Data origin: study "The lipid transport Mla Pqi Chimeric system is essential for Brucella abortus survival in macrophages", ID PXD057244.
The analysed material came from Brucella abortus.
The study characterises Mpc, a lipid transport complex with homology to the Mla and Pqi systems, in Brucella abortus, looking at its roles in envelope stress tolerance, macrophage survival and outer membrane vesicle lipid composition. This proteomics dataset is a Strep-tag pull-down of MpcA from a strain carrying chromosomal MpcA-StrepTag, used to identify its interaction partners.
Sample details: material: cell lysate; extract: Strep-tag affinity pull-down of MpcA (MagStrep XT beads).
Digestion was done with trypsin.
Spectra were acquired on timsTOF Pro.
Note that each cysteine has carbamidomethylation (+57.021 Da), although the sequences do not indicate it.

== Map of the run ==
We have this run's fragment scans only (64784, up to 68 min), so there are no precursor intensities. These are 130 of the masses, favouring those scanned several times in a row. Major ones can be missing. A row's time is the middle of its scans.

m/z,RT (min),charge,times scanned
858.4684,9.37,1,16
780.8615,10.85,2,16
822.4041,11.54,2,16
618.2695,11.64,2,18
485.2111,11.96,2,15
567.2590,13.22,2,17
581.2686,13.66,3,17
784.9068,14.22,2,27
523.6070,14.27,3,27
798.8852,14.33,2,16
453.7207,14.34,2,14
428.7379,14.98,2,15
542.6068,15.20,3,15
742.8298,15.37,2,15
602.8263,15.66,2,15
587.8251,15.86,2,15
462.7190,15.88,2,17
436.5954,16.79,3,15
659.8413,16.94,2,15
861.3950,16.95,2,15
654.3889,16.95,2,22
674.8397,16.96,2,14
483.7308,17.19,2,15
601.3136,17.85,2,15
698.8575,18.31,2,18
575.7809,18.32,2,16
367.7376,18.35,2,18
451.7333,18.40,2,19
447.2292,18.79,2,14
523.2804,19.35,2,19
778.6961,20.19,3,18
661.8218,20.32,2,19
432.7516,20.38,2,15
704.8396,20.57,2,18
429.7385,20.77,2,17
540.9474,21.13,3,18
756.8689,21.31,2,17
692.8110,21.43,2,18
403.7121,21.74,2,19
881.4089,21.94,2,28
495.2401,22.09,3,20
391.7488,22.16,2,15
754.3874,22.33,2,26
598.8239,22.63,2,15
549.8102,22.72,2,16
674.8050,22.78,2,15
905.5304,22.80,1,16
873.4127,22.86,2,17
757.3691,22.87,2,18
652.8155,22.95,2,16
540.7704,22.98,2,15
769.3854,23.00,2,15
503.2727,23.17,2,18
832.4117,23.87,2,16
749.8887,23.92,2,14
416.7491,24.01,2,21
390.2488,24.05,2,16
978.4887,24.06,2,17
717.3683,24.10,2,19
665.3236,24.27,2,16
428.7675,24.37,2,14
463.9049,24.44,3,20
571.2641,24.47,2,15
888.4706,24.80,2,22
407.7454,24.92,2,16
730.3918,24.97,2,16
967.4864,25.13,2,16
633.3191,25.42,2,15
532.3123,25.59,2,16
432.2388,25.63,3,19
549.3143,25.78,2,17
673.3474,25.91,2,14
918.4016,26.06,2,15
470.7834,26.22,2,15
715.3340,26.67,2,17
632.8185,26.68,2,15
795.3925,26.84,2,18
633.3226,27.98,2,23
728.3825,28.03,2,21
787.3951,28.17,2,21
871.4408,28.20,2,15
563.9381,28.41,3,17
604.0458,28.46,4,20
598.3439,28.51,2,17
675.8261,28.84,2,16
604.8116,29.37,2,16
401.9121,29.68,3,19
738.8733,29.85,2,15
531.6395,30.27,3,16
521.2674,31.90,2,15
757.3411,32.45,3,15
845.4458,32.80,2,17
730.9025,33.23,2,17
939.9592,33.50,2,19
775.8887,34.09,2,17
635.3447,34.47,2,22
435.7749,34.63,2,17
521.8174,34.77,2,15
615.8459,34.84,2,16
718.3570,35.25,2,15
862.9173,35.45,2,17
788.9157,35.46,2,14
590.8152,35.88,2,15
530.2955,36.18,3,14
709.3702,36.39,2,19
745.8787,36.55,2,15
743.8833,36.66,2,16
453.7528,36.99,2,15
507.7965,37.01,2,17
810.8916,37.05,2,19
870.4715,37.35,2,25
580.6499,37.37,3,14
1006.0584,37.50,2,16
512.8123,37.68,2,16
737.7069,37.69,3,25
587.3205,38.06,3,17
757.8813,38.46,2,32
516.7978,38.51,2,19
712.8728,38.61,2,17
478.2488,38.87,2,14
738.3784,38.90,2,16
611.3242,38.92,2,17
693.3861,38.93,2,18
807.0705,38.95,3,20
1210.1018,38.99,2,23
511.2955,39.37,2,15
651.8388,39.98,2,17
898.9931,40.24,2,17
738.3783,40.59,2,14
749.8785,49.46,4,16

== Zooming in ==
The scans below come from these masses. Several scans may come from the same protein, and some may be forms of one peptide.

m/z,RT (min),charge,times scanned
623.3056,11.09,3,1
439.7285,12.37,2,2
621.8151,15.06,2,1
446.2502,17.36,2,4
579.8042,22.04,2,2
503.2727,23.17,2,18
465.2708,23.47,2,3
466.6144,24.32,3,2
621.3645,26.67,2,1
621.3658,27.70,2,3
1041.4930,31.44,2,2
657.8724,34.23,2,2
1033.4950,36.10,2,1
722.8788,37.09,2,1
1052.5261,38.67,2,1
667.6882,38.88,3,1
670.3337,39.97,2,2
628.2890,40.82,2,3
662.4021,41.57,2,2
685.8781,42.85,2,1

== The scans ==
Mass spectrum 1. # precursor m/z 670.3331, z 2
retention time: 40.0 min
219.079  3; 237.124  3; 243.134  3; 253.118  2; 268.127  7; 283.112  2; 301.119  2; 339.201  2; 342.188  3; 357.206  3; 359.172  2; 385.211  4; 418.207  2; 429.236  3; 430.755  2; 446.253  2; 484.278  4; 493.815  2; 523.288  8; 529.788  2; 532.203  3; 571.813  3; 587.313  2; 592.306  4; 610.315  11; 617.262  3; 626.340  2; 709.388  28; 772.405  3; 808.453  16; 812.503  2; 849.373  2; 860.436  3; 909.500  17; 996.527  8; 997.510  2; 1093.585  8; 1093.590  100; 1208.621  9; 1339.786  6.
Peak labels:
y5 523.29
y6 +S 610.32
y7 +V 709.39
y8 +V 808.45
y9 +T 909.50
y10 +S 996.53
y11 +P 1093.59
y12 +D 1208.62
b5 532.20
y6-H2O 592.31
y9-H2O++ 446.25
a2 219.08
int. PSTVV 484.28
Candidates, best first:
  MDPSTVVSAFASK (0.99)
Protein: Putative binding protein BruAb2_1122 (BruAb2_1122, Q576E1)

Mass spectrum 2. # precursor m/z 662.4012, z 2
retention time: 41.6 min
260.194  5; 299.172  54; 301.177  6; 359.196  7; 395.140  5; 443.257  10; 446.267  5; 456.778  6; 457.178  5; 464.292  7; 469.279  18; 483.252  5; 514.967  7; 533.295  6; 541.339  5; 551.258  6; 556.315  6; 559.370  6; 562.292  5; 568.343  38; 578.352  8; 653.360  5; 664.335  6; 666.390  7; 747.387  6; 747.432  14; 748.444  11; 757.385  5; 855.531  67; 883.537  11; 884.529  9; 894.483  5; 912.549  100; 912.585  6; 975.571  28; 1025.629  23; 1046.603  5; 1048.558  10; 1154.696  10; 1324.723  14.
Peak labels:
y2 +LK 260.19
y8 855.53
y9 +G 912.55
y9++ 456.78
y10 +L 1025.63
b3 +AVQ 299.17
b5 +LG 469.28
b7 +PS 653.36
y5-NH3 541.34
y11-H2O++ 568.34
b8-H2O 748.44
b11-H2O 1046.60
int. PSINA 483.25
Candidates, best first:
  AVQLGPSINAILK (0.90)
Protein: Chaperonin, 33 kDa (BruAb1_0329, Q57F55)

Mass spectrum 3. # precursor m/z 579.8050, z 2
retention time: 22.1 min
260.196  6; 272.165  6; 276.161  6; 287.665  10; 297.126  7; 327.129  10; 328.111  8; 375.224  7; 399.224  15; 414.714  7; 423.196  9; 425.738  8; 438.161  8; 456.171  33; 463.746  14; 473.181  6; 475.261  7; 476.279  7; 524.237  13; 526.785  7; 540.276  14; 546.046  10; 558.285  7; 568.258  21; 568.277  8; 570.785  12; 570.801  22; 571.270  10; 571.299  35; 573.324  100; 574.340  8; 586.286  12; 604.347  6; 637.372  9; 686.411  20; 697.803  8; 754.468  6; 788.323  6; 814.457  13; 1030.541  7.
Peak labels:
y2 +LK 260.20
y3 +D 375.22
y4 +T 476.28
y5 +P 573.32
y6 +I 686.41
y7 +Q 814.46
y9 +SE 1030.54
b5 586.29
y7-NH3++ 399.22
y8-NH3++ 463.75
b3-H2O 327.13
b3-NH3 328.11
b4-NH3 456.17
b5-H2O 568.28
a5 558.29
parent-H2O++ 570.80
parent-NH3++ 571.30
Candidates, best first:
  QSEQIPTDLK (0.99)
Protein: Chaperonin, 33 kDa (BruAb1_0329, Q57F55)

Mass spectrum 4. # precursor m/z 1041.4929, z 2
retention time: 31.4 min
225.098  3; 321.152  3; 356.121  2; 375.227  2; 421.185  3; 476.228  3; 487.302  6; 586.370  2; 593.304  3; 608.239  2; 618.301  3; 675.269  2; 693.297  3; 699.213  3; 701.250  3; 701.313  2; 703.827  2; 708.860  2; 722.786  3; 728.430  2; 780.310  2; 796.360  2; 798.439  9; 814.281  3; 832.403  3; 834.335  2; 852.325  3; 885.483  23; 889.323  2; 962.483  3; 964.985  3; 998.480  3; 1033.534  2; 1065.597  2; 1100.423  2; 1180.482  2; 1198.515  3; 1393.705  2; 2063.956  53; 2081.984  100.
Peak labels:
y5 487.30
y6 +V 586.37
y8 +PD 798.44
y9 +S 885.48
b8 852.33
y11-H2O 1065.60
b7-NH3 675.27
b8-H2O 834.34
b11-NH3 1180.48
a3 321.15
parent 2081.98
Candidates, best first:
  ANYATGNCM[+15.9949]VVSPDVGGVVR (0.90)
Protein: Ribose-phosphate pyrophosphokinase (prsA, Q57BY4)

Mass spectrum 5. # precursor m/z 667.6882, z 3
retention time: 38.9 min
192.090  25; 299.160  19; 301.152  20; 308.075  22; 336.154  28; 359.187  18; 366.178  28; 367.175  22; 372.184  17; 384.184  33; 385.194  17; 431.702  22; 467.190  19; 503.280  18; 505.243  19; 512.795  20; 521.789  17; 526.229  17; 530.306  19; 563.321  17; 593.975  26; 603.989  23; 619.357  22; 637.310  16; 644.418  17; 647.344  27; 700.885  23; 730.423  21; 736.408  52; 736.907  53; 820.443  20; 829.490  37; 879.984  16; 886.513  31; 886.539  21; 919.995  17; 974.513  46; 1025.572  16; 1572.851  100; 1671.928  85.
Peak labels:
y6 530.31
y8 +LS 730.42
y9 +V 829.49
y10 +G 886.51
y13++ +ITH 619.36
y14++ +Y 700.89
y15++ +A 736.41
y16 +T 1572.85
y17 +V 1671.93
y18++ +S 879.98
y11-H2O++ 503.28
int. NSV 301.15
int. TAY 336.15
y15++ 13C 736.91
Candidates, best first:
  GANSVTAYITHGVLSGGAVAR (0.99)
Protein: Ribose-phosphate pyrophosphokinase (prsA, Q57BY4)

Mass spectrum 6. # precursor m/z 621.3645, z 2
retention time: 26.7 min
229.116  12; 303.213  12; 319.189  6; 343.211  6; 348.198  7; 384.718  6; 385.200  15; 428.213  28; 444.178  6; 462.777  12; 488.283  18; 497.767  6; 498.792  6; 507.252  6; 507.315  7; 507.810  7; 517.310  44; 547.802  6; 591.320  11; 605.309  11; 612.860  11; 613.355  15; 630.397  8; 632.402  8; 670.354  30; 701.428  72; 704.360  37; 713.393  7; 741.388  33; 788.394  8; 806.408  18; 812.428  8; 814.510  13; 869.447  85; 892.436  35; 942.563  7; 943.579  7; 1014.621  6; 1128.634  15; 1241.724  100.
Peak labels:
y2 +KR 303.21
y4 +VD 517.31
y5 +I 630.40
y6 +A 701.43
y7 +L 814.51
y8 +Q 942.56
y9++ +A 507.32
y10 +D 1128.63
b2 +ID 229.12
b4 +AQ 428.21
y5-NH3 613.36
y8-H2O++ 462.78
y9-NH3++ 498.79
parent-NH3++ 612.86
parent 1241.72
Candidates, best first:
  IDAQLAIVDKR (0.99)
Protein: Ribose-phosphate pyrophosphokinase (prsA, Q57BY4)
Likely co-fragmented peptide: VRADLDAAGVSTTDEAIR [z=3] - y4 488.28, b6 670.35, y6 704.36, b7 741.39, b8 812.43, b9 869.45, y8 892.44

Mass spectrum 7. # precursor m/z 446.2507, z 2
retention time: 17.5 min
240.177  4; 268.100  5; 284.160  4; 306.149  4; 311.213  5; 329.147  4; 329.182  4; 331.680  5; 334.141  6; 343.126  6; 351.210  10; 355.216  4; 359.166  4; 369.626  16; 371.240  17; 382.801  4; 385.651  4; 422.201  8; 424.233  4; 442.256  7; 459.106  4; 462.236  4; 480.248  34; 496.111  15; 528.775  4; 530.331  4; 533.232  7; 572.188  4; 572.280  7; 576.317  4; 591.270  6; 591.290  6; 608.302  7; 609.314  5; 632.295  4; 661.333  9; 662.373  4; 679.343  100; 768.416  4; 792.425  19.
Peak labels:
y3 +GFK 351.21
y4 +E 480.25
y5 +Q 608.30
y6 +A 679.34
y7 +I 792.43
y4-H2O 462.24
y5-NH3 591.27
y6-H2O 661.33
int. AQE 329.15
int. EGF 334.14
Candidates, best first:
  VIAQEGFK (0.99)
Protein: Putative binding protein BruAb2_1122 (BruAb2_1122, Q576E1)

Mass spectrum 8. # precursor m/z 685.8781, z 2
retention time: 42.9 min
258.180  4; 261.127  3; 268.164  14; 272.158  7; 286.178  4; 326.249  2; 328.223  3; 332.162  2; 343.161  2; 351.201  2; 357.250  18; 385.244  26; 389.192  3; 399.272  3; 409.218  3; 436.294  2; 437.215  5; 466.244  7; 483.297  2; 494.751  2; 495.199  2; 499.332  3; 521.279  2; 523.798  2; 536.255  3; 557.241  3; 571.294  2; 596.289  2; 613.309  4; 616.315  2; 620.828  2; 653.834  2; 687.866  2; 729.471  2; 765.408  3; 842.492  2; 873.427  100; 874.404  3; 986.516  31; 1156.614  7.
Peak labels:
y3 +YAR 409.22
y4 +G 466.24
y5 +F 613.31
y7 +PY 873.43
y7++ 437.22
y8 +L 986.52
y10 +AV 1156.61
b3 +ITA 286.18
b4 +V 385.24
y5-NH3 596.29
y11-NH3++ 620.83
b3-H2O 268.16
a3 258.18
a4 357.25
int. TAV 272.16
int. LPYF 521.28
Candidates, best first:
  ITAVLPYFGYAR (0.99)
Protein: Ribose-phosphate pyrophosphokinase (prsA, Q57BY4)

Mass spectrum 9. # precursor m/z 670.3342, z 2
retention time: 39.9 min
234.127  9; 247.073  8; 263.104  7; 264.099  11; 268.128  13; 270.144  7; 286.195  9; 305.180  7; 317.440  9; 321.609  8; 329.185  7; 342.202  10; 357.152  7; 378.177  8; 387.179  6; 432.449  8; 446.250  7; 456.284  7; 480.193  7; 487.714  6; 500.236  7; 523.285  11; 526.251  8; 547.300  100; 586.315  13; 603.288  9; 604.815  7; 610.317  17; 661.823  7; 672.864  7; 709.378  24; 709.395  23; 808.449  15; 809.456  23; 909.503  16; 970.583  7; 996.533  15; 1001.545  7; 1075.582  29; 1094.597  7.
The same precursor as scan 1 and at about the same time. Shared peaks include that scan's y5, y6, y7, y8, y9 and y10.
Peak labels:
y3 +ASK 305.18
y5 +AF 523.29
y6 +S 610.32
y7 +V 709.40
y8 +V 808.45
y9 +T 909.50
y10 +S 996.53
y11++ +P 547.30
y12++ +D 604.82
b2 +MD 247.07
y9-H2O++ 446.25
y11-H2O 1075.58
parent-NH3++ 661.82
Candidates, best first:
  MDPSTVVSAFASK (0.99)
Protein: Putative binding protein BruAb2_1122 (BruAb2_1122, Q576E1)

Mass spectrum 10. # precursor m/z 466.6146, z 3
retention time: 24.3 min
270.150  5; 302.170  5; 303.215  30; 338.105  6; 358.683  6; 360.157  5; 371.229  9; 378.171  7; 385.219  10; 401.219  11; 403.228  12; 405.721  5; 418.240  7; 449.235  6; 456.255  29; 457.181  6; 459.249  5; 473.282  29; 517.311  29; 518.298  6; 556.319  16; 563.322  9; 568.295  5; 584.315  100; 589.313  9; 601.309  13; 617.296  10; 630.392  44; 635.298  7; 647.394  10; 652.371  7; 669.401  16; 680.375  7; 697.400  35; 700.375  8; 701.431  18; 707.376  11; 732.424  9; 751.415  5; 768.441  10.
Against scan 6, the neutral mass is about 156.11 Da heavier. The peaks in common include that scan's y2, y4, y5 and y6. Moved by the same mass: that scan's b2 to 385.22 (b3 here), b4 to 584.32 (b5 here).
Peak labels:
y2 +KR 303.22
y3 +D 418.24
y4 +V 517.31
y5 +I 630.39
y6 +A 701.43
b3 +RID 385.22
b4 +A 456.26
b5 +Q 584.32
b6 +L 697.40
b7 +A 768.44
y3-NH3 401.22
b6-NH3 680.38
b7-NH3 751.42
a5 556.32
a6 669.40
Candidates, best first:
  RIDAQLAIVDKR (0.99)
Protein: Ribose-phosphate pyrophosphokinase (prsA, Q57BY4)

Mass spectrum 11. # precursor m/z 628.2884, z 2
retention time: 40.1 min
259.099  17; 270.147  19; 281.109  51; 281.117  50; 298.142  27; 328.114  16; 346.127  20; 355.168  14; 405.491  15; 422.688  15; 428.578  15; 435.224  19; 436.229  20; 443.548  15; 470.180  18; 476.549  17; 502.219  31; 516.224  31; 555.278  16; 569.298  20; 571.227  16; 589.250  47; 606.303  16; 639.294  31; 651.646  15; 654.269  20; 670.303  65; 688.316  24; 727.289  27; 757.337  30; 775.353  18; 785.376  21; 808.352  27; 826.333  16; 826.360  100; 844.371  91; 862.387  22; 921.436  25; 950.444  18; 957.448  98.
Peak labels:
y2 +FD 281.12
b5 502.22
b6 +S 589.25
b7 +V 688.32
b8 +S 775.35
b9 +S 862.39
b4-H2O 355.17
b7-H2O 670.30
b8-H2O 757.34
b9-H2O 844.37
int. EES-H2O 328.11
int. EES 346.13
Candidates, best first:
  TAAEESVSSLFD (0.99)
Protein: Ribose-phosphate pyrophosphokinase (prsA, Q57BY4)

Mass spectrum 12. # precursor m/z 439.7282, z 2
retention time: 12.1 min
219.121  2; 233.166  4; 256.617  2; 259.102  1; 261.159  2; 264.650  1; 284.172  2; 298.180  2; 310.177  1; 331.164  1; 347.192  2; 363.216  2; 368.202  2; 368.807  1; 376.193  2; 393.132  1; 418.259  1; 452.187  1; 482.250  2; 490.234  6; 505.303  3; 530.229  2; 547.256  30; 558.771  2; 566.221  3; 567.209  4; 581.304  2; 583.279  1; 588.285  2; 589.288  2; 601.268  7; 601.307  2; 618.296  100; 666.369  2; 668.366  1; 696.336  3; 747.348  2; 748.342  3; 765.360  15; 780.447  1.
Peak labels:
y3 +SNR 376.19
y4 +N 490.23
y5 +G 547.26
y6 +A 618.30
y7 +F 765.36
b2 +LF 261.16
y5-NH3 530.23
y6-NH3 601.27
y7-H2O 747.35
a2 233.17
int. GNS 259.10
Candidates, best first:
  LFAGNSNR (0.99)
Protein: Ribose-phosphate pyrophosphokinase (prsA, Q57BY4)

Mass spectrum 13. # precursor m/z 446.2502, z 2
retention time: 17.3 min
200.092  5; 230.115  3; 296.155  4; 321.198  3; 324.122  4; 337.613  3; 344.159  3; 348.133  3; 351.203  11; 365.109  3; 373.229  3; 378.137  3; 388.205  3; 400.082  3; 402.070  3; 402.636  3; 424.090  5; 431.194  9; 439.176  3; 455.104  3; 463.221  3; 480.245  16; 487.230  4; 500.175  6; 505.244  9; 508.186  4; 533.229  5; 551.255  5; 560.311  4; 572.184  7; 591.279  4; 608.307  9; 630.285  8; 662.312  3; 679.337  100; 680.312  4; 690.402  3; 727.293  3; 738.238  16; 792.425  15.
Same precursor as scan 7 and at about the same time. Recurring here: scan 7's y3, y4, y5, y6 and y7.
Peak labels:
y3 +GFK 351.20
y4 +E 480.25
y5 +Q 608.31
y6 +A 679.34
y7 +I 792.43
y4-NH3 463.22
y5-NH3 591.28
y6-NH3 662.31
y7-NH3++ 388.21
Candidates, best first:
  VIAQEGFK (0.99)
Protein: Putative binding protein BruAb2_1122 (BruAb2_1122, Q576E1)

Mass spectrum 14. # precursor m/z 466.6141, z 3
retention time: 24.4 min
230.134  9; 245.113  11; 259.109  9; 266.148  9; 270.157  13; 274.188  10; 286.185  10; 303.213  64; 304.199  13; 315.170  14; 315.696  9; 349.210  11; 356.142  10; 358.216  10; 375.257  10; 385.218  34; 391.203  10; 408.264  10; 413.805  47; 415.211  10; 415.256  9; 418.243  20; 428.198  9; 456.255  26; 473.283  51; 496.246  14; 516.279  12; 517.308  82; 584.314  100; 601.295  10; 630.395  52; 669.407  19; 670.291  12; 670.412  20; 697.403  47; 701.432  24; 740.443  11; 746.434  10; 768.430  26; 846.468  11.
Same precursor as scan 10 and at about the same time. Shared peaks include scan 10's b5, b6, b7, y2, y3, y4, y5 and y6.
Peak labels:
y2 +KR 303.21
y3 +D 418.24
y4 +V 517.31
y5 +I 630.40
y5++ 315.70
y6 +A 701.43
b3 +RID 385.22
b4 +A 456.26
b5 +Q 584.31
b6 +L 697.40
b6++ 349.21
b7 +A 768.43
y2-NH3 286.19
a6 669.41
a7 740.44
Candidates, best first:
  RIDAQLAIVDKR (0.99)
Protein: Ribose-phosphate pyrophosphokinase (prsA, Q57BY4)

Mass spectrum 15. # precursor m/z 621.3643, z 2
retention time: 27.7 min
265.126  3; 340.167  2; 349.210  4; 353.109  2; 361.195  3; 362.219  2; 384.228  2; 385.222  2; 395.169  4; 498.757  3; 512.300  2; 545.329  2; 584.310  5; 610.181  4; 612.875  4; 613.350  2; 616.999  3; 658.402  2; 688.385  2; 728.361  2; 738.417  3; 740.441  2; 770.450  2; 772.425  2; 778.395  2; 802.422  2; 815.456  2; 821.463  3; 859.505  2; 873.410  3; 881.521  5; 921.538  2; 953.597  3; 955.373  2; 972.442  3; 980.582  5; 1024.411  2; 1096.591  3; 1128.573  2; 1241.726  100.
Relative to scan 14, this peptide measures about 156.11 Da lighter. The peaks in common include scan 14's b3, b5 and b6++. Moved by the same mass: scan 14's y6 to 545.33 (y5 here).
Peak labels:
y5 545.33
y6 +L 658.40
b3 +RID 385.22
b5 +AQ 584.31
b6++ +L 349.21
b8 +AI 881.52
b9 +V 980.58
parent 1241.73
Candidates, best first:
  RIDAQLAIVDK (0.90)
Protein: Ribose-phosphate pyrophosphokinase (prsA, Q57BY4)

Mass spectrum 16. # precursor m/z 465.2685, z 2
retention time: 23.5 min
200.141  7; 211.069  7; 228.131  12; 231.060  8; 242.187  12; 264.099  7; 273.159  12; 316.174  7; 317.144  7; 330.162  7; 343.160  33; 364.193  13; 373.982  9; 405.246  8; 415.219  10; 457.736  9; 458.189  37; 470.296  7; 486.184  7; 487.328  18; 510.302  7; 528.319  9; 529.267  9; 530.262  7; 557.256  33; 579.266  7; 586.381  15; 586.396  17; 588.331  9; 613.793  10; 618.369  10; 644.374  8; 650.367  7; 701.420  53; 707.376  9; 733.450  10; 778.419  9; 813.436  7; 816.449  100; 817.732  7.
Peak labels:
y4 487.33
y5 +V 586.40
y6 +D 701.42
y7 +D 816.45
y2-H2O 242.19
y4-NH3 470.30
int. DVQ 343.16
int. DDVQ 458.19
Candidates, best first:
  LDDVQVIK (0.99)
Protein: Putative binding protein BruAb2_1122 (BruAb2_1122, Q576E1)

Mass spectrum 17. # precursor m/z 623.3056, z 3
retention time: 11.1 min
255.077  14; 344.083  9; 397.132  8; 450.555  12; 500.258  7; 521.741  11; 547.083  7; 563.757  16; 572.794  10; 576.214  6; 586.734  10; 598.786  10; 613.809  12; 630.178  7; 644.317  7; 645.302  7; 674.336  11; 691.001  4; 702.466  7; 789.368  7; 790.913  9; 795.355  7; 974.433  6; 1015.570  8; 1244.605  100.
Peak labels: no assignments
Candidates, best first: unidentified

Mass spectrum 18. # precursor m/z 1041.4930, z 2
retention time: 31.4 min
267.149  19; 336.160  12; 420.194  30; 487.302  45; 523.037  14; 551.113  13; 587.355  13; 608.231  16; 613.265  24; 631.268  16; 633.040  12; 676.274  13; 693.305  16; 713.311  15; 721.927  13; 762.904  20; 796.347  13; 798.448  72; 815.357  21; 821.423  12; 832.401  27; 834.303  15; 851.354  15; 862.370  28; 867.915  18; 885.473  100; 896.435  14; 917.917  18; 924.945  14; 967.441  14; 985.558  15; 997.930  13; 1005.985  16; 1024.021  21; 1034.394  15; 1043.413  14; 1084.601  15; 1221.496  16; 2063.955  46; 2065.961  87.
Same precursor as scan 4 and at about the same time. The peaks in common include that scan's y5, y8 and y9.
Peak labels:
y5 487.30
y8 +PDV 798.45
y9 +S 885.47
y19++ 1005.99
b4 420.19
int. YAT 336.16
Candidates, best first:
  ANYATGNCM[+15.9949]VVSPDVGGVVR (0.90)
Protein: Ribose-phosphate pyrophosphokinase (prsA, Q57BY4)

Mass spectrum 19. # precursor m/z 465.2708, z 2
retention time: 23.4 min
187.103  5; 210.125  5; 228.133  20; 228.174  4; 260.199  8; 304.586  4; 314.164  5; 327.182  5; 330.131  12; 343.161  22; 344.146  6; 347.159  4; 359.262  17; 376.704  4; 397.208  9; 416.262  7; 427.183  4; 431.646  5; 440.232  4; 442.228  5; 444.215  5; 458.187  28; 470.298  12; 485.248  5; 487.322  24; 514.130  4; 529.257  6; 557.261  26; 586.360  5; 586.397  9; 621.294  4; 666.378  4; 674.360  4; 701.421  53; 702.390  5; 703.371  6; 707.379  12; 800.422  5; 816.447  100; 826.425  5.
Same precursor as scan 16 and at about the same time. The peaks in common include that scan's y4, y5, y6 and y7.
Peak labels:
y2 +IK 260.20
y3 +V 359.26
y4 +Q 487.32
y5 +V 586.40
y6 +D 701.42
y7 +D 816.45
b3 +LDD 344.15
y4-NH3 470.30
int. VQ 228.13
int. DDV 330.13
int. DVQ 343.16
int. DVQV 442.23
int. DDVQ 458.19
Candidates, best first:
  LDDVQVIK (0.99)
Protein: Putative binding protein BruAb2_1122 (BruAb2_1122, Q576E1)

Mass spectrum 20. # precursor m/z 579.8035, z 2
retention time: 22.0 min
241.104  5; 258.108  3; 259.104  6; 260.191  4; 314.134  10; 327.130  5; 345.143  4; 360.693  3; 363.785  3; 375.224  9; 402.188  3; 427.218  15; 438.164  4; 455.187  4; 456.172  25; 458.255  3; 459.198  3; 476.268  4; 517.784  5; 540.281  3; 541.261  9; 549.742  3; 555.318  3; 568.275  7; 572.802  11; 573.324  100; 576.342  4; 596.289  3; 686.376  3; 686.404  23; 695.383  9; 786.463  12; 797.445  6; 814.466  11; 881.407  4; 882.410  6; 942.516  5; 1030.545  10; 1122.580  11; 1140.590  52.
The same precursor as scan 3 and at about the same time. The peaks in common include that scan's y3, y4, y5, y6, y7 and y9.
Peak labels:
y3 +DLK 375.22
y4 +T 476.27
y5 +P 573.32
y6 +I 686.40
y7 +Q 814.47
y9 +SE 1030.55
b3 +QSE 345.14
y4-H2O 458.26
y5-H2O 555.32
y7-NH3 797.45
b3-H2O 327.13
b4-H2O 455.19
b4-NH3 456.17
b5-H2O 568.28
b8-H2O 881.41
int. EQ 258.11
int. PTD 314.13
int. IPTD 427.22
Candidates, best first:
  QSEQIPTDLK (0.99)
Protein: Chaperonin, 33 kDa (BruAb1_0329, Q57F55)

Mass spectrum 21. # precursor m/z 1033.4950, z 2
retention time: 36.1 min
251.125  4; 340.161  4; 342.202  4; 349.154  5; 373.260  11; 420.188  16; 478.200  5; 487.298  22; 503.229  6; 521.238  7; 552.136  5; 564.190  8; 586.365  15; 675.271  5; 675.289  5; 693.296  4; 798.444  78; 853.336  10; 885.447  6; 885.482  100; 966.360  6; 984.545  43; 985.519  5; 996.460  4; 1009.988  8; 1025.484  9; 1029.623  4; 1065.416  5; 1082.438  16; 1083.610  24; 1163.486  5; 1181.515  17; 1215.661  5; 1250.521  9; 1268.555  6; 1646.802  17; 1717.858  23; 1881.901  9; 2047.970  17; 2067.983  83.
Relative to scan 4, the neutral mass is about 16.00 Da lighter. Recurring here: scan 4's y5, y6, y8 and y9.
Peak labels:
y3 +VVR 373.26
y5 +GG 487.30
y6 +V 586.37
y8 +PD 798.44
y9 +S 885.48
y10 +V 984.55
y11 +V 1083.61
y16 1646.80
y17 +A 1717.86
b3 +ANY 349.15
b4 +A 420.19
b5 +T 521.24
b10 1082.44
b11 +V 1181.52
b12 +S 1268.56
b5-H2O 503.23
b7-NH3 675.27
b9-NH3 966.36
b10-NH3 1065.42
b11-H2O 1163.49
b12-H2O 1250.52
Candidates, best first:
  ANYATGNCMVVSPDVGGVVR (0.99)
Protein: Ribose-phosphate pyrophosphokinase (prsA, Q57BY4)

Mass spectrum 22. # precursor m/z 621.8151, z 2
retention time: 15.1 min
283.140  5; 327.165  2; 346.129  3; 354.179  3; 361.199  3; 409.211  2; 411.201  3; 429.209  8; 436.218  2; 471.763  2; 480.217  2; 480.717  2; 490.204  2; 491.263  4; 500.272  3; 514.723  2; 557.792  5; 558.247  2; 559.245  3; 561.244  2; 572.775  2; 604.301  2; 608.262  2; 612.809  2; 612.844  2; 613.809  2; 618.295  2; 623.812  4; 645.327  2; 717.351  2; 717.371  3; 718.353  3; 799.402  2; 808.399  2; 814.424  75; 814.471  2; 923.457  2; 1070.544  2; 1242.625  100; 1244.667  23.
Peak labels:
y2 +WR 361.20
y4 +EQ 618.30
y5 +V 717.37
y6 +P 814.42
y7++ +K 471.76
y8++ +G 500.27
y9++ +D 557.79
b5 429.21
y8-H2O++ 491.26
b5-H2O 411.20
parent-H2O++ 612.81
parent 1242.63
Candidates, best first:
  GADGKPVEQWR (0.99)
Protein: Chaperonin, 33 kDa (BruAb1_0329, Q57F55)

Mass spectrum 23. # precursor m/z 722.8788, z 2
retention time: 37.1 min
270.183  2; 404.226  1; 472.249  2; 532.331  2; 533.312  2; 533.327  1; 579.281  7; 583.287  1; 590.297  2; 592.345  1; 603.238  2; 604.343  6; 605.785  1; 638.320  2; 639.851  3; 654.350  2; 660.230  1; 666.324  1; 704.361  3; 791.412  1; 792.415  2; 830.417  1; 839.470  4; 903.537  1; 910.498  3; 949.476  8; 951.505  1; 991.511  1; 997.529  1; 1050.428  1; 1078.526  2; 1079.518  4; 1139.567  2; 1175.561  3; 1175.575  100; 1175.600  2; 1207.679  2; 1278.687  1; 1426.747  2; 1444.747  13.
Peak labels:
y4 532.33
y7 +SGD 791.41
y9 +GT 949.48
y10 +E 1078.53
y11 +P 1175.58
b3 +IGV 270.18
b7 654.35
y11-H2O++ 579.28
parent 1444.75
Candidates, best first:
  IGVPEGTSGDMLLR (0.90)
Protein: Putative binding protein BruAb2_1122 (BruAb2_1122, Q576E1)

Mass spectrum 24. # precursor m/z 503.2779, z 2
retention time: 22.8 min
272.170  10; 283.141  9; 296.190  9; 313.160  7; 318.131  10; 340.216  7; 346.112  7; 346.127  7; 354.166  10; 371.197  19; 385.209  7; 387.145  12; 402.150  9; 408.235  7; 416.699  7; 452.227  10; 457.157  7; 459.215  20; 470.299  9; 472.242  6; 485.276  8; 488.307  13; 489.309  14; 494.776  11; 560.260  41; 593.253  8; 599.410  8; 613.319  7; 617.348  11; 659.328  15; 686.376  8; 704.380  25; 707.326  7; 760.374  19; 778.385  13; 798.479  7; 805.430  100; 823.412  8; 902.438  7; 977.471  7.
Peak labels:
y4 488.31
y5 +E 617.35
y6 +S 704.38
y7 +T 805.43
b7 760.37
y4-H2O 470.30
y6-H2O 686.38
int. TSE 318.13
Candidates, best first:
  SLTSEELVK (0.99)
Protein: Putative binding protein BruAb2_1122 (BruAb2_1122, Q576E1)

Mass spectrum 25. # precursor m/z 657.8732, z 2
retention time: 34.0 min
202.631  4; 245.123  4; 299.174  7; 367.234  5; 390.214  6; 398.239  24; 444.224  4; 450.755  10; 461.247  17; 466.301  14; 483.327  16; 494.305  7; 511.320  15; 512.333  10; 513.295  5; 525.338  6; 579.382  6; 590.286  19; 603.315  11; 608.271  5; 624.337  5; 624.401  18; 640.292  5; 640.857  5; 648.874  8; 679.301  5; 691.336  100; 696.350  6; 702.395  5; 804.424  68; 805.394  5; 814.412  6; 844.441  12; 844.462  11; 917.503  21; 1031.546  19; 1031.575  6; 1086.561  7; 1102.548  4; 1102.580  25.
Peak labels:
y4 390.21
y5 +A 461.25
y6 +E 590.29
y7 +T 691.34
y8 +I 804.42
y9 +L 917.50
y10 +N 1031.55
y11 +A 1102.58
b4 398.24
b5 +L 511.32
b6 +I 624.40
y2-NH3 245.12
y5-NH3 444.22
b5-NH3 494.31
a5 483.33
parent-H2O++ 648.87
Candidates, best first:
  LVANLITEAGASR (0.99)
Protein: Ribose-phosphate pyrophosphokinase (prsA, Q57BY4)

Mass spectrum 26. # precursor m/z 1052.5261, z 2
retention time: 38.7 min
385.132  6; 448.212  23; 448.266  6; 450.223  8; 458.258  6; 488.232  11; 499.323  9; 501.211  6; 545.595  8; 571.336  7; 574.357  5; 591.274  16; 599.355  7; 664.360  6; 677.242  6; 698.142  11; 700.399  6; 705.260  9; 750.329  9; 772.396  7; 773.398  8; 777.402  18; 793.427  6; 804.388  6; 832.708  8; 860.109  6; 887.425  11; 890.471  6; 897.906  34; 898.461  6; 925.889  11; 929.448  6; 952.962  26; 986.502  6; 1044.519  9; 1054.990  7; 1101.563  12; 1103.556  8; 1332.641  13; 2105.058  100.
Peak labels:
y4 448.21
y7 +PQV 772.40
y8 +D 887.43
y10 +LT 1101.56
b5 458.26
b6 +I 571.34
b7 +E 700.40
b13 1332.64
Candidates, best first:
  SLVGTIESSELTDPQVGSER (0.90)
Protein: Chaperonin, 33 kDa (BruAb1_0329, Q57F55)

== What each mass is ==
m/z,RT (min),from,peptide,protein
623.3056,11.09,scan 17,unknown,-
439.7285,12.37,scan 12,LFAGNSNR,prsA
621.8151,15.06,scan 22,GADGKPVEQWR,"Chaperonin, 33 kDa (Q57F55)"
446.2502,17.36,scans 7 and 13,VIAQEGFK,BruAb2_1122
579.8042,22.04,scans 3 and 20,QSEQIPTDLK,"Chaperonin, 33 kDa (Q57F55)"
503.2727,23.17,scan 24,SLTSEELVK,BruAb2_1122
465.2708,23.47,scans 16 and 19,LDDVQVIK,BruAb2_1122
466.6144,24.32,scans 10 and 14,RIDAQLAIVDKR,prsA
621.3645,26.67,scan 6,IDAQLAIVDKR,prsA
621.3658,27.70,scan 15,RIDAQLAIVDK,prsA
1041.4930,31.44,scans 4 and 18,ANYATGNCM[+15.9949]VVSPDVGGVVR,prsA
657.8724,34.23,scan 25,LVANLITEAGASR,prsA
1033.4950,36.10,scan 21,ANYATGNCMVVSPDVGGVVR,prsA
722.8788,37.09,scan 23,IGVPEGTSGDMLLR,BruAb2_1122
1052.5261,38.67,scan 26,SLVGTIESSELTDPQVGSER,"Chaperonin, 33 kDa (Q57F55)"
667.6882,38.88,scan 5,GANSVTAYITHGVLSGGAVAR,prsA
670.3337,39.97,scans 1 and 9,MDPSTVVSAFASK,BruAb2_1122
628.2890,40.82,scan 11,TAAEESVSSLFD,prsA
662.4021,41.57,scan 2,AVQLGPSINAILK,"Chaperonin, 33 kDa (Q57F55)"
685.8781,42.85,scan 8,ITAVLPYFGYAR,prsA

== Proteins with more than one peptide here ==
- Scans 1, 7, 9, 13, 16, 19, 23 and 24: 5 peptides of Putative binding protein BruAb2_1122 (BruAb2_1122, Q576E1). These scans cover residues 109-116, 126-139, 149-169 and 269-277 of its 319 residues.
- Scans 2, 3, 20, 22 and 26: 4 peptides of Chaperonin, 33 kDa (BruAb1_0329, Q57F55). These scans cover residues 44-56, 176-185, 195-205 and 250-269 of its 340 residues.
- Scans 4, 5, 6, 8, 10, 11, 12, 14, 15, 18, 21 and 25: 9 peptides of Ribose-phosphate pyrophosphokinase (prsA, Q57BY4). These scans cover residues 3-10, 82-93, 108-120, 154-173, 180-191, 236-256 and 299-310 of its 310 residues.